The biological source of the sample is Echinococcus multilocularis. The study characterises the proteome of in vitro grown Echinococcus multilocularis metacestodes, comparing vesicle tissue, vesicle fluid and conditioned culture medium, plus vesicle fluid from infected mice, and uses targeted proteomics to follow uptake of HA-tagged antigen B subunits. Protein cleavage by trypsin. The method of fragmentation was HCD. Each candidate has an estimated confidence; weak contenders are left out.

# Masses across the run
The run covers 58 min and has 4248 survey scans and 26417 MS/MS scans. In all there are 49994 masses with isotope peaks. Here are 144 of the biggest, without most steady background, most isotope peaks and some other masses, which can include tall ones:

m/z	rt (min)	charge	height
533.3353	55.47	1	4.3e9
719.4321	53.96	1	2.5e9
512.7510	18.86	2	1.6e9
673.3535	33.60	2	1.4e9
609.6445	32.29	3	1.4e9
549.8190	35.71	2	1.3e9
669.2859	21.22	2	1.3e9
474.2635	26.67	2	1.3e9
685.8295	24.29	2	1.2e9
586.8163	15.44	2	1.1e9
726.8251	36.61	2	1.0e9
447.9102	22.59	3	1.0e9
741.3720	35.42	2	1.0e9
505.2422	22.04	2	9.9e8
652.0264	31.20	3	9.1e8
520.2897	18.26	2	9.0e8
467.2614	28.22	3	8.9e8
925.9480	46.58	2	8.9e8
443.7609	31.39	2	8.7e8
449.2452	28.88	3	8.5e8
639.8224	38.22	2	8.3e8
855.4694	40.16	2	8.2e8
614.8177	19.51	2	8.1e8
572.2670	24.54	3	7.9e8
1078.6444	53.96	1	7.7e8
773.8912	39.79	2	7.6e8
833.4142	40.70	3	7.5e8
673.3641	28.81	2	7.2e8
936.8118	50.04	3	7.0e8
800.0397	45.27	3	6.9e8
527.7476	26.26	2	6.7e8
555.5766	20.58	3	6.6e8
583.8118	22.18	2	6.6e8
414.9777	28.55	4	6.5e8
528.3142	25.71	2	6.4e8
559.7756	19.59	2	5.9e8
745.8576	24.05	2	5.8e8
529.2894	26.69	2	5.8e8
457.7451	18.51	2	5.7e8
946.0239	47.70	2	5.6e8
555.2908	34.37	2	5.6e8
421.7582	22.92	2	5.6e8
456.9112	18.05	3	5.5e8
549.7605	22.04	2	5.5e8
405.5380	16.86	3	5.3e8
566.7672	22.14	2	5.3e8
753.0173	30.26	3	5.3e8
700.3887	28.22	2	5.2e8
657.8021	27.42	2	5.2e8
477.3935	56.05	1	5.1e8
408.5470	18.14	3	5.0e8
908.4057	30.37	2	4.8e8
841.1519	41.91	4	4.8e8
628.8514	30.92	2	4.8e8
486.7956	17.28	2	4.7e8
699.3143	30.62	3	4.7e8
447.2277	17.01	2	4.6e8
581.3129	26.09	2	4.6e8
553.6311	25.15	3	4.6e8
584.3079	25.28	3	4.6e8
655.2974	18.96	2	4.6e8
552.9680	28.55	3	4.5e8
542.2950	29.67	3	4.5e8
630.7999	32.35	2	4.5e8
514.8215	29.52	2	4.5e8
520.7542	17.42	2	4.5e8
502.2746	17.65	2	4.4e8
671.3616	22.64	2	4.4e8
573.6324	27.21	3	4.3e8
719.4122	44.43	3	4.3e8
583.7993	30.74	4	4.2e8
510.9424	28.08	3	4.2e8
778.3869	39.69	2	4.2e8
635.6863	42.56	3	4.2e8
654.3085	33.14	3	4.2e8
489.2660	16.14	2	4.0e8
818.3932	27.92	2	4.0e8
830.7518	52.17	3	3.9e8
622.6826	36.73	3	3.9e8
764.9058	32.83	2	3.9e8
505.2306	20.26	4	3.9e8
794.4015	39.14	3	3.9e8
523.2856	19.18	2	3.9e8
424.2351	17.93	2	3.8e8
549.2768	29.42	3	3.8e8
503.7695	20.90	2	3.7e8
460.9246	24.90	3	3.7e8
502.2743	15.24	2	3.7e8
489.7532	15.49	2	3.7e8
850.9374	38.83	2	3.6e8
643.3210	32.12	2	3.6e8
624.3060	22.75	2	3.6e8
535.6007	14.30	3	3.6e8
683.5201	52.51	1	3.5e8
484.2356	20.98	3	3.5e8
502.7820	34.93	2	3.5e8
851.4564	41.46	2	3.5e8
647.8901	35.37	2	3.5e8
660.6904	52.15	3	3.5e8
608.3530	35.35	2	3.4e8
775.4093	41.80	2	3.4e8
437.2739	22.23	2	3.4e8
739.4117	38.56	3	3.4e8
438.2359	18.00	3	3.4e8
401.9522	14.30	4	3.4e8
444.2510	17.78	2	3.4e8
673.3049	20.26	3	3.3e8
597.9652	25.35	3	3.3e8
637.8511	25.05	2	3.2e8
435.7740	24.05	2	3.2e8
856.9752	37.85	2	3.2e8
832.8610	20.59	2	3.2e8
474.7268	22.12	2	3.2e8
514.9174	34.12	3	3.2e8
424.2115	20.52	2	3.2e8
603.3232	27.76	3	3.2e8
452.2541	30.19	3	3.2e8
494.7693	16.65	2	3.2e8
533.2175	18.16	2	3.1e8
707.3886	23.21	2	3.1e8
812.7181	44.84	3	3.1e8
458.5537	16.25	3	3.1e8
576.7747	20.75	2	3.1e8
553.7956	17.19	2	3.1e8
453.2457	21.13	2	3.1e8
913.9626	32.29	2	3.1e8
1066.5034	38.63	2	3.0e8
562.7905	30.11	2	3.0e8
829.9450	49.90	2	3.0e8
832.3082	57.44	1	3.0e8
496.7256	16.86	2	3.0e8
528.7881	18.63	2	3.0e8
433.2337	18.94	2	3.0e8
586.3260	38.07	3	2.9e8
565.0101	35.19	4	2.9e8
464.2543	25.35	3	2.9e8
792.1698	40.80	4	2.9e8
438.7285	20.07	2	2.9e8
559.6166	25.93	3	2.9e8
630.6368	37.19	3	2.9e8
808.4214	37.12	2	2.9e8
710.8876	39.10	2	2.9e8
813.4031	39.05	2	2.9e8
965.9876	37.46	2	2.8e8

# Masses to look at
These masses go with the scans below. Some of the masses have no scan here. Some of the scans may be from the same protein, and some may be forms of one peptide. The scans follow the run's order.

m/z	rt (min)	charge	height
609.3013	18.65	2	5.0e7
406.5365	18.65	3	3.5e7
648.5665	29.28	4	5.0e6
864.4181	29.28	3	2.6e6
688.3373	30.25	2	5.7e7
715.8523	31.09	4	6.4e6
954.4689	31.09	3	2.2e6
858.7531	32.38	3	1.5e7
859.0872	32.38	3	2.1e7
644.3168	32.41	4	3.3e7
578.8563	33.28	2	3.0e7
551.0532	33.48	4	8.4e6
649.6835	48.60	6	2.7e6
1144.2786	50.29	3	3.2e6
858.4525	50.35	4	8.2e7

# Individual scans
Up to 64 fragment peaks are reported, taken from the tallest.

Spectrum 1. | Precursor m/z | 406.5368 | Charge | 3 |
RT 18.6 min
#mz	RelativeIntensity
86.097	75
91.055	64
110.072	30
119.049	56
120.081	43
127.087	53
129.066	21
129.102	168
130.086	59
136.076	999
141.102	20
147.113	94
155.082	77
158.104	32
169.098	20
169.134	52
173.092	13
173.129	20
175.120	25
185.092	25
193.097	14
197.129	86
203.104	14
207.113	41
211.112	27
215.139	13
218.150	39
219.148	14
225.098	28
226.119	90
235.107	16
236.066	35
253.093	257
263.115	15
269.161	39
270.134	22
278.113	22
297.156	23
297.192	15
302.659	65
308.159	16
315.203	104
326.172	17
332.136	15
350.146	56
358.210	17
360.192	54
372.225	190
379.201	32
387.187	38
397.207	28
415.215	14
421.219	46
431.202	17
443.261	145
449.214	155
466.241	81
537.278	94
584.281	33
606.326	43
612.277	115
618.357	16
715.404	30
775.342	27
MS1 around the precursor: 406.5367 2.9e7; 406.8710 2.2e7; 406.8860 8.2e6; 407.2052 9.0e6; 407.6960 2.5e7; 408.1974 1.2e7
Suggested sequence: DHPVYYAGPAK 0.99
Source protein: fumarate hydratase (EmuJ_000256500, A0A087W2H9)
What each peak is:
Imm-Y 136.076
b2 253.093
y4 372.225
y1-H2O 129.102
b4 449.214
y5 443.261
b5 612.277
y3 315.203
y1 147.113
int(AGP) 226.119
int(PV) 197.129
int(GP) 155.082
y1-NH3 130.086
b3 350.146
int(PVY) 360.192
int(GP-CO) 127.087
int(PV-CO) 169.134
a4 421.219
y6 606.326
int(YA-CO) 207.113
y2 218.150
a5 584.281
y3 2+ 158.104
Imm-H 110.072
a2 225.098
b6 775.342
int(AGPA) 297.156
int(AG) 129.066
int(PA) 169.098
int(PA-CO) 141.102
b4-H2O 431.202
int(YA) 235.107
y3-H2O 297.192
b3-H2O 332.136

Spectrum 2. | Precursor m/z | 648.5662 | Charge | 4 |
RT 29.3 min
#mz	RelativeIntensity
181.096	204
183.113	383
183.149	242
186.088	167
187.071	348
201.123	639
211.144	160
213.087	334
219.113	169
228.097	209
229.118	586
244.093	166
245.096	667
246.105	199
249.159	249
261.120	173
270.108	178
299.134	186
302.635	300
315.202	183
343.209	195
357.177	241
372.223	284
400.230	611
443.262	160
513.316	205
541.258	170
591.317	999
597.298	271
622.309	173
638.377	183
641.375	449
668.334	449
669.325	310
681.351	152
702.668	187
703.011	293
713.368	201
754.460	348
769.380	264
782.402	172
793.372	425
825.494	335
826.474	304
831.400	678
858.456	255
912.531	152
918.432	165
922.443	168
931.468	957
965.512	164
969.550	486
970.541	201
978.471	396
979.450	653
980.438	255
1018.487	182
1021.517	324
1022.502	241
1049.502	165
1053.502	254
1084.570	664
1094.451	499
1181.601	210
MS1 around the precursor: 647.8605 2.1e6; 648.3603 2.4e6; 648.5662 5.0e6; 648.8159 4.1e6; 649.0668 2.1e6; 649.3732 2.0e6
Suggested sequence: LDAGQPM(ox)PDYLRDHPVYYAGPAK with an M+1 precursor 0.90
Source protein: fumarate hydratase (EmuJ_000256500, A0A087W2H9)
What each peak is:
y16 2+ 931.468
a2 201.123
b2 229.118
y4 372.223
y7 769.380
y18 2+ 1053.502
b4 357.177
y18 3+ 702.668
y3 315.202
y16-H2O 2+ 922.443
int(DAG) 244.093
y9 965.512
y5 443.262

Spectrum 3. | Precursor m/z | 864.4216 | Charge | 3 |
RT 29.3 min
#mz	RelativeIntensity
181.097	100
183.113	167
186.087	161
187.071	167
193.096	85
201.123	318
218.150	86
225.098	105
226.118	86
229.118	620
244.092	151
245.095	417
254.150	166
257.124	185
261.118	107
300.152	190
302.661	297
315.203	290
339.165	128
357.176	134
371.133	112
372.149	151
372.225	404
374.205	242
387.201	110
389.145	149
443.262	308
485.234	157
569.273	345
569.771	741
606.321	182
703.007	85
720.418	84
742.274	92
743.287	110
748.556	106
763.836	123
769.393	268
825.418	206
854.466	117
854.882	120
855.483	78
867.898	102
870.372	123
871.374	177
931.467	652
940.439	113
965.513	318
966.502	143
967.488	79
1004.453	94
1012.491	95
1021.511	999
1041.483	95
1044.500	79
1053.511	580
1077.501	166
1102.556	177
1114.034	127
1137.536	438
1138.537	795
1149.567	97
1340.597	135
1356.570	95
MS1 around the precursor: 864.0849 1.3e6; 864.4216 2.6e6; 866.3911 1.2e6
Suggested sequence: LDAGQPM(ox)PDYLRDHPVYYAGPAK with an M+1 precursor 0.99
Source protein: fumarate hydratase (EmuJ_000256500, A0A087W2H9)
What each peak is:
y18-CH4SO 2+ 1021.511
b20 2+ 1138.537
y16 2+ 931.467
b2 229.118
y18 2+ 1053.511
y20-NH3 2+ 1137.536
int(PM(ox)) 245.095
y4 372.225
a2 201.123
y9 965.513
y5 443.262
y3 315.203
y7 769.393
y14 2+ 825.418
b3 300.152
int(AGQ) 257.124
y6 606.321
y10 1102.556
int(DA) 187.071
int(GQ) 186.087
b5 485.234
int(DAG) 244.092
int(DAGQ) 372.149
b4 357.176
b4-H2O 339.165
int(QP) 226.118
y2 218.150
y18-H2O 2+ 1044.500

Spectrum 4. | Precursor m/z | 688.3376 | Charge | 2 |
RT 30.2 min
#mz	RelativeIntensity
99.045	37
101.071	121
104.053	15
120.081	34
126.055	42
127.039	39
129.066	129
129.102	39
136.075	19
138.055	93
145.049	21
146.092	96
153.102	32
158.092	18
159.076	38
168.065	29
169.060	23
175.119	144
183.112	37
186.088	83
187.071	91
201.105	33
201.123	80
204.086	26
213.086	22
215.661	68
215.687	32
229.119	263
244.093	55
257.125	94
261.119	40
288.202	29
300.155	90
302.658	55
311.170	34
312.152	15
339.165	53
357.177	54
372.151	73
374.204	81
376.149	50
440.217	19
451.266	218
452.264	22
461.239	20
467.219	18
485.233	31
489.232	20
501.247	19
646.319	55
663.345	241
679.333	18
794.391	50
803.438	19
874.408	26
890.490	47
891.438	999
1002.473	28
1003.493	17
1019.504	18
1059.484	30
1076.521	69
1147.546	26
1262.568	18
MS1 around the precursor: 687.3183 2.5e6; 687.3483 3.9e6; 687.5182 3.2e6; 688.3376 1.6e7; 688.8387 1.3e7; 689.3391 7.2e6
Suggested sequence: LDAGQPMPDYLR 0.99
Source protein: fumarate hydratase (EmuJ_000256500, A0A087W2H9)
What each peak is:
y7 891.438
b2 229.119
y5 663.345
y3 451.266
y1 175.119
int(AG) 129.066
Imm-Q 101.071
int(AGQ) 257.125
int(DA) 187.071
b3 300.155
int(GQ) 186.088
a2 201.123
int(DAGQ) 372.151
y9 1076.521
int(DAG) 244.093
y5-NH3 646.319
b4 357.177
b4-H2O 339.165
int(PDY) 376.149
y6 794.391
int(DA-CO) 159.076
b5 485.233
y9-NH3 1059.484
y2 288.202
y8-NH3 1002.473
y7-NH3 874.408
y10 1147.546
int(PD) 213.086
int(PDYL) 489.232
y8-H2O 2+ 501.247
Imm-Y 136.075
y1-NH3 158.092
precursor-H2O 2+ 679.333
y11 1262.568
y8 1019.504
b5-H2O 467.219
Imm-M 104.053

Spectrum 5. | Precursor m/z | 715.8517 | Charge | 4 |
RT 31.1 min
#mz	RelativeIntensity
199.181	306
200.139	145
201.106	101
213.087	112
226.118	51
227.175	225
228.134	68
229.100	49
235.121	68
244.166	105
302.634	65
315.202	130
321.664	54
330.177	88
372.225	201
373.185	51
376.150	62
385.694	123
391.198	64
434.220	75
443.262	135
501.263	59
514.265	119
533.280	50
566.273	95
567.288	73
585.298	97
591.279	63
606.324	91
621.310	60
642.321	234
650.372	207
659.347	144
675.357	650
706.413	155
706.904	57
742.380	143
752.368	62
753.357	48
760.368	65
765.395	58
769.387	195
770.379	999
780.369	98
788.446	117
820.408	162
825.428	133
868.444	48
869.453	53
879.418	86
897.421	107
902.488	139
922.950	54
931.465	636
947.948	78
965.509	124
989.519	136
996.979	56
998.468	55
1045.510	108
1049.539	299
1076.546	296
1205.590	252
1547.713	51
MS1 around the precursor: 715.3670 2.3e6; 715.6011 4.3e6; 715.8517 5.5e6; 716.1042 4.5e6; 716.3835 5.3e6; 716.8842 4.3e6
Suggested sequence: ERLDAGQPMPDYLRDHPVYYAGPAK with an M+1 precursor 0.99
Source protein: fumarate hydratase (EmuJ_000256500, A0A087W2H9)
What each peak is:
b7 770.379
y16 2+ 931.465
b6 642.321
y4 372.225
y7 769.387
y2-H2O 200.139
a7 742.380
y5 443.262
y14 2+ 825.428
y3 315.202
y9 965.509
b7 2+ 385.694
b4 514.265
int(PD) 213.087
y18 2+ 1045.510
int(PM-CO) 201.106
b5 585.298
y6 606.324
b15 2+ 879.418
b16 2+ 947.948
b8 2+ 434.220
b5-H2O 567.288
int(HP) 235.121
b7-H2O 752.368
int(PDY) 376.150
y16 3+ 621.310
y17 2+ 996.979
b9 998.468
b6 2+ 321.664
y16-NH3 2+ 922.950
int(QP) 226.118
int(PM) 229.100
b7-NH3 753.357

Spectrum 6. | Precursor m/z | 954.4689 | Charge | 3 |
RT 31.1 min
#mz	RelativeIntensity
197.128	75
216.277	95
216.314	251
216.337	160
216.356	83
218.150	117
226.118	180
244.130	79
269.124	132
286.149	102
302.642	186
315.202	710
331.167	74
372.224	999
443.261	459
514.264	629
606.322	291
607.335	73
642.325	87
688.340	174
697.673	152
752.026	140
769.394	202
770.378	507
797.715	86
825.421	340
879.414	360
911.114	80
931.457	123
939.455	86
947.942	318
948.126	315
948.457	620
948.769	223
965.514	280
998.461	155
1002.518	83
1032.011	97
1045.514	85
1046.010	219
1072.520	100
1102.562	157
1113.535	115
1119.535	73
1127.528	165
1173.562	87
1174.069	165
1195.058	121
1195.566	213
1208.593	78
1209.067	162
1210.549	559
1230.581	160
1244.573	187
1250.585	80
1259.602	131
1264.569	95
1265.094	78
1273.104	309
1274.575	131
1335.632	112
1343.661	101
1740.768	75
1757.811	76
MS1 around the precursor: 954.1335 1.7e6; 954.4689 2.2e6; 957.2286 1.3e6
Suggested sequence: ERLDAGQPMPDYLRDHPVYYAGPAK with an M+2 precursor 0.98
Source protein: fumarate hydratase (EmuJ_000256500, A0A087W2H9)
What each peak is:
y4 372.224
y3 315.202
b4 514.264
precursor-NH3 3+ isotope 948.457
b11 1210.549
b7 770.378
y5 443.261
b15 2+ 879.414
y14 2+ 825.421
b16 2+ 947.942
precursor-NH3 3+ 948.126
b22 2+ 1273.104
y6 606.322
y9 965.514
b18 2+ 1046.010
y7 769.394
b21 2+ 1244.573
int(QP) 226.118
b19 2+ 1127.528
y21 2+ isotope 1174.069
b20 2+ 1209.067
y10 1102.562
b9 998.461
b2-NH3 269.124
y16 2+ 931.457
y2 218.150
b2 286.149
b22-NH3 2+ 1264.569
y21 2+ 1173.562
b6 642.325
y18 2+ 1045.514
b15 1757.811
int(PV) 197.128
b15-NH3 1740.768

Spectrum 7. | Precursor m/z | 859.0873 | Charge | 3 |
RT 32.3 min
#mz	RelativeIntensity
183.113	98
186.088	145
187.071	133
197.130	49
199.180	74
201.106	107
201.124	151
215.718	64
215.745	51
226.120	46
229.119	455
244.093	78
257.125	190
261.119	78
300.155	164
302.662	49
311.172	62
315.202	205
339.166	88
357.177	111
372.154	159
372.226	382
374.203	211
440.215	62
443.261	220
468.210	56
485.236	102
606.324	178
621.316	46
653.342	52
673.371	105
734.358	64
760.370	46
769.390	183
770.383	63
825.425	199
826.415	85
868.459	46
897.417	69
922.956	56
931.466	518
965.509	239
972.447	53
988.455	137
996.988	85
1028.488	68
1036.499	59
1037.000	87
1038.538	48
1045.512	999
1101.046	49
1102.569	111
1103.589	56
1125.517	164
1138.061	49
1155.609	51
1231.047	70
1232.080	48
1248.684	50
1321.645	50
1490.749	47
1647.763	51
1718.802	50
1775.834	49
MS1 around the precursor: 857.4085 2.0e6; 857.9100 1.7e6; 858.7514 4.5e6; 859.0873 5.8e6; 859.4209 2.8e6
Suggested sequence: LDAGQPMPDYLRDHPVYYAGPAK with an M+1 precursor 0.99
Source protein: fumarate hydratase (EmuJ_000256500, A0A087W2H9)
What each peak is:
y18 2+ 1045.512
y16 2+ 931.466
b2 229.119
y4 372.226
y9 965.509
y5 443.261
y3 315.202
y14 2+ 825.425
int(AGQ) 257.125
y7 769.390
y6 606.324
b3 300.155
int(DAGQ) 372.154
a2 201.124
int(GQ) 186.088
int(DA) 187.071
b4 357.177
y10 1102.569
b5 485.236
b4-H2O 339.166
y18-NH3 2+ 1037.000
y17 2+ 996.988
int(DAG) 244.093
y18-H2O 2+ 1036.499
y16-NH3 2+ 922.956
b5-NH3 468.210
y20 2+ 1138.061
int(PV) 197.130
y8 868.459
int(QP) 226.120

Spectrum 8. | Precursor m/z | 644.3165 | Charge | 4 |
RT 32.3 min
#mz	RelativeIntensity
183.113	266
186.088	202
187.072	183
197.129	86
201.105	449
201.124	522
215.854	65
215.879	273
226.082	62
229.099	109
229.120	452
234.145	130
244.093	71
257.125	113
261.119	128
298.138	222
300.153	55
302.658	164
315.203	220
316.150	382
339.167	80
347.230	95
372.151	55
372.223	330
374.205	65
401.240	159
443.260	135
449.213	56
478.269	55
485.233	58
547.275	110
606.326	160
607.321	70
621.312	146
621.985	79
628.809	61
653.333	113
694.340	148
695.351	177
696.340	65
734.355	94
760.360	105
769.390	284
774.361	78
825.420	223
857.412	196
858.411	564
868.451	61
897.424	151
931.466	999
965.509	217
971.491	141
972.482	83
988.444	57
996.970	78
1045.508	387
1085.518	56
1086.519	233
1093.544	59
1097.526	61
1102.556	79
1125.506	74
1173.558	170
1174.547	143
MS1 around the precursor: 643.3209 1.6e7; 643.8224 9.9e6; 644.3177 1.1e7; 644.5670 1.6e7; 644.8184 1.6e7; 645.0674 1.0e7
Compared with scan 4, this peptide measures about 1198.58 Da heavier. The peaks in common include scan 4's b2, b3 and b5.
Suggested sequence: LDAGQPMPDYLRDHPVYYAGPAK 0.99
Source protein: fumarate hydratase (EmuJ_000256500, A0A087W2H9)
What each peak is:
y16 2+ 931.466
a2 201.124
b2 229.120
int(PM-CO) 201.105
y18 2+ 1045.508
y4 372.223
y7 769.390
y14 2+ 825.420
y3 315.203
y9 965.509
int(GQ) 186.088
int(DA) 187.072
y21 2+ 1173.558
y6 606.326
y16 3+ 621.312
y5 443.260
int(AGQ) 257.125
int(PM) 229.099
int(PDYLRD) 760.360
int(PV) 197.129
b4-H2O 339.167
y10 1102.556
y17 2+ 996.970
int(DAG) 244.093
y8 868.451
b5 485.233
int(DHPV) 449.213
b3 300.153
int(DAGQ) 372.151
Likely also present: LSDIYSEMISK [z=2] - y2 234.145, b3 316.150, y3 347.230, y4 478.269, y6 694.340, y9 1085.518

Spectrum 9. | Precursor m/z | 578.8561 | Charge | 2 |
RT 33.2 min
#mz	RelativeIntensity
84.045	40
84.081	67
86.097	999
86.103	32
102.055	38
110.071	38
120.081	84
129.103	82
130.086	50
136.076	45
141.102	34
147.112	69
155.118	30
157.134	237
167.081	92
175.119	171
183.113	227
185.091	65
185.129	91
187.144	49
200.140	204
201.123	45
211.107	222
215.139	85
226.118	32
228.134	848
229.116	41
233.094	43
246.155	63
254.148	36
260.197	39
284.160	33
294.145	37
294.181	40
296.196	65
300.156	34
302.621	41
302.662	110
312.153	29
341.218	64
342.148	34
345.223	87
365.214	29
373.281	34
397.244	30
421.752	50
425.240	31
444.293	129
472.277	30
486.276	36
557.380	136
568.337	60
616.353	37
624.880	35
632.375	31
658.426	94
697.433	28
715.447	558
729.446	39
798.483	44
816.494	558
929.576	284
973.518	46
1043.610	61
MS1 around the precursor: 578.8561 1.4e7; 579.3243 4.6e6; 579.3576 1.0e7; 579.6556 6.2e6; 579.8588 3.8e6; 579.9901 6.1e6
Suggested sequence: LNLTGTLVVAR 0.99
Source protein: fumarate hydratase (EmuJ_000256500, A0A087W2H9)
What each peak is:
Imm-L/I 86.097
b2 228.134
y7 715.447
y8 816.494
y9 929.576
b2-NH3 211.107
a2 200.140
y1 175.119
y5 557.380
y4 444.293
y6 658.426
y3 345.223
int(LT) 215.139
b3 341.218
y2 246.155
y10 1043.610
int(LT-CO) 187.144
y8-H2O 798.483
b4-NH3 425.240
y7-H2O 697.433

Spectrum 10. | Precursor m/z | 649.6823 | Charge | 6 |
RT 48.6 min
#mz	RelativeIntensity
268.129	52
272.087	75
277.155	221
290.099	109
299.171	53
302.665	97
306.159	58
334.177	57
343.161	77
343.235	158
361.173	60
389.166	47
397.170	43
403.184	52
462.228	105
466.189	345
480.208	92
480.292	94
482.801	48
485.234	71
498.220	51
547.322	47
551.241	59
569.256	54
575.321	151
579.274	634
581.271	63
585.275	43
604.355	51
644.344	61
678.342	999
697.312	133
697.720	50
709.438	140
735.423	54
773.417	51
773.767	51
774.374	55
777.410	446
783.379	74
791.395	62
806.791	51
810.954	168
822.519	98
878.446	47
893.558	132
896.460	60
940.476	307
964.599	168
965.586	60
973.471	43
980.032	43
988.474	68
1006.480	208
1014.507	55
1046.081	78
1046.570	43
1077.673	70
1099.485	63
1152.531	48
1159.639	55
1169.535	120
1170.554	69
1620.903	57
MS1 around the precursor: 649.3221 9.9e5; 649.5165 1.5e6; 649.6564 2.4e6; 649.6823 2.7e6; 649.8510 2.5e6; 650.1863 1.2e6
Suggested sequence: YLPDPSTAQLSSDVVNIDLNKPMSEVLAALTKHPVK with an M+2 precursor 0.85
Source protein: fumarate hydratase (EmuJ_000256500, A0A087W2H9)
What each peak is:
b2 277.155
y15 2+ 810.954
y9 964.599
y3 343.235
y6 709.438
y8 893.558
int(SSD) 290.099
y7 822.519
y4 480.292
y19 2+ 1046.081
int(NID) 343.161
int(SSD-H2O) 272.087
int(PSTAQ) 485.234
y10 1077.673
y15 1620.903
y21 2+ 1159.639
b7 774.374
y20 3+ 735.423
int(PDPSTA) 569.256
int(LSSD) 403.184
int(PDPST) 498.220
y19 3+ 697.720
y9 2+ 482.801
int(SSDV) 389.166
int(PDPS) 397.170
b9 973.471

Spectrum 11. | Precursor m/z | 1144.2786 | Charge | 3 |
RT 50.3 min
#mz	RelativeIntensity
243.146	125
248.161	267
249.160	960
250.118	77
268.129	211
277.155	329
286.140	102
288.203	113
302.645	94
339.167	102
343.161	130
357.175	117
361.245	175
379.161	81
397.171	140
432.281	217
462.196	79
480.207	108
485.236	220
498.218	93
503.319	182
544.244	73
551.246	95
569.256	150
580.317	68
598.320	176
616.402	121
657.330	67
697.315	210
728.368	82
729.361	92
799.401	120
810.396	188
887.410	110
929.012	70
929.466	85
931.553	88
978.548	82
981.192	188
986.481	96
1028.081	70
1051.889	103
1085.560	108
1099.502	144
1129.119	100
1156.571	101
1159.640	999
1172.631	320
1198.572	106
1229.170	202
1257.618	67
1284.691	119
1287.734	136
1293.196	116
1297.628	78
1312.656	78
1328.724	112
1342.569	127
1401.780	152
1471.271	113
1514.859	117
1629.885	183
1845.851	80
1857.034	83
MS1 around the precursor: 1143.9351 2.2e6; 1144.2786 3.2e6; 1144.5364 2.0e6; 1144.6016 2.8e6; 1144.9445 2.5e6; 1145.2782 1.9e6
Suggested sequence: YLPDPSTAQLSSDVVNIDLNKPMSEVLAALTK with an M+1 precursor 0.90
Source protein: fumarate hydratase (EmuJ_000256500, A0A087W2H9)
What each peak is:
y11 1159.640
a2 249.160
b2 277.155
y22 2+ 1172.631
y2 248.161
int(PSTAQ) 485.236
y4 432.281
int(PST-H2O) 268.129
y23 2+ 1229.170
y15 1629.885
y5 503.319
int(PSTAQL) 598.320
y3 361.245
y13 1401.780
int(PDPSTA) 569.256
int(PDPS) 397.171
y12 1287.734
int(NID) 343.161
int(NK) 243.146
y6 616.402
y24-NH3 2+ 1284.691
int(PSTA) 357.175
y14 1514.859
y24 2+ 1293.196
y28 2+ 1471.271
y25 2+ 1328.724
y30 3+ 1051.889
int(PST) 286.140
y21 2+ 1129.119
int(PDPST) 498.218
y9 931.553
y17 1857.034
y18 2+ 978.548
int(PMSEV) 544.244
y17 2+ 929.012
y19 2+ 1028.081
y11 2+ 580.317
int(PMSEVL) 657.330

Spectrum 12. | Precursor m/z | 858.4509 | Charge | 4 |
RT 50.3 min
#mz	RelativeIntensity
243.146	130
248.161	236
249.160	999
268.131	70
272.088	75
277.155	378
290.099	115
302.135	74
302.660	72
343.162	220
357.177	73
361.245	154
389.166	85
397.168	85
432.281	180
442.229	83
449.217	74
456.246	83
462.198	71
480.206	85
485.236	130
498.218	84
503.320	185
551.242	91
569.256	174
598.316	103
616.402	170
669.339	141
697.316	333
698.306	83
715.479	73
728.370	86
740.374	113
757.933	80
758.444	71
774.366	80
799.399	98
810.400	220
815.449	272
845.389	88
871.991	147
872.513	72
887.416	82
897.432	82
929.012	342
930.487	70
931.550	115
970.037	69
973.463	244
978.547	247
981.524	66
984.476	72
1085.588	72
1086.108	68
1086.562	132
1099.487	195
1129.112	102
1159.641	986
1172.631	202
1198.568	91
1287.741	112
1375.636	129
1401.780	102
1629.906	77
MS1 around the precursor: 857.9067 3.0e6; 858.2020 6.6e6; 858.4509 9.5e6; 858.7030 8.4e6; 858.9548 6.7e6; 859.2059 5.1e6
Suggested sequence: YLPDPSTAQLSSDVVNIDLNKPMSEVLAALTK with an M+1 precursor 0.99
Source protein: fumarate hydratase (EmuJ_000256500, A0A087W2H9)
What each peak is:
a2 249.160
y11 1159.641
b2 277.155
y17 2+ 929.012
y15 2+ 815.449
y18 2+ 978.547
b9 973.463
y2 248.161
int(NID) 343.162
y22 2+ 1172.631
y5 503.320
y4 432.281
int(PDPSTA) 569.256
y6 616.402
y3 361.245
y16 2+ 871.991
b10 1086.562
int(PSTAQ) 485.236
int(NK) 243.146
b13 1375.636
int(SSD) 290.099
y9 931.550
y12 1287.741
y13 1401.780
y21 2+ 1129.112
int(SSDV) 389.166
int(PDPST) 498.218
int(VNID) 442.229
int(NIDL) 456.246
y14 2+ 757.933
b7 774.366
y15 1629.906
int(SSD-H2O) 272.088
int(SDV) 302.135
y7 715.479
int(PSTA) 357.177
y20 2+ 1085.588
y18-NH3 2+ 970.037

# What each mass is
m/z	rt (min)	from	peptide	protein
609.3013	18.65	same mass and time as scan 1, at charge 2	DHPVYYAGPAK	fumarate hydratase (A0A087W2H9)
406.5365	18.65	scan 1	DHPVYYAGPAK	fumarate hydratase (A0A087W2H9)
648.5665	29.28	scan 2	LDAGQPM(ox)PDYLRDHPVYYAGPAK with an M+1 precursor	fumarate hydratase (A0A087W2H9)
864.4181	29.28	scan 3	LDAGQPM(ox)PDYLRDHPVYYAGPAK with an M+1 precursor	fumarate hydratase (A0A087W2H9)
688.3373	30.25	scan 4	LDAGQPMPDYLR	fumarate hydratase (A0A087W2H9)
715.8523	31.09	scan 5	ERLDAGQPMPDYLRDHPVYYAGPAK with an M+1 precursor	fumarate hydratase (A0A087W2H9)
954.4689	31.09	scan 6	ERLDAGQPMPDYLRDHPVYYAGPAK with an M+2 precursor	fumarate hydratase (A0A087W2H9)
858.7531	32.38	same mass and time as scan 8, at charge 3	LDAGQPMPDYLRDHPVYYAGPAK	fumarate hydratase (A0A087W2H9)
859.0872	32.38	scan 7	LDAGQPMPDYLRDHPVYYAGPAK with an M+1 precursor	fumarate hydratase (A0A087W2H9)
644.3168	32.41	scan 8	LDAGQPMPDYLRDHPVYYAGPAK	fumarate hydratase (A0A087W2H9)
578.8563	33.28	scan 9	LNLTGTLVVAR	fumarate hydratase (A0A087W2H9)
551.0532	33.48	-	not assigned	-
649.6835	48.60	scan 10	YLPDPSTAQLSSDVVNIDLNKPMSEVLAALTKHPVK with an M+2 precursor	fumarate hydratase (A0A087W2H9)
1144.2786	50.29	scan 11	YLPDPSTAQLSSDVVNIDLNKPMSEVLAALTK with an M+1 precursor	fumarate hydratase (A0A087W2H9)
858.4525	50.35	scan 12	YLPDPSTAQLSSDVVNIDLNKPMSEVLAALTK with an M+1 precursor	fumarate hydratase (A0A087W2H9)

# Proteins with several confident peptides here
- Scans 1, 2, 3, 4, 5, 6, 7, 8, 9, 10, 11 and 12: 7 peptides of fumarate hydratase (EmuJ_000256500, A0A087W2H9). These scans cover residues 368-403, 406-416 and 425-449 of its 563 residues.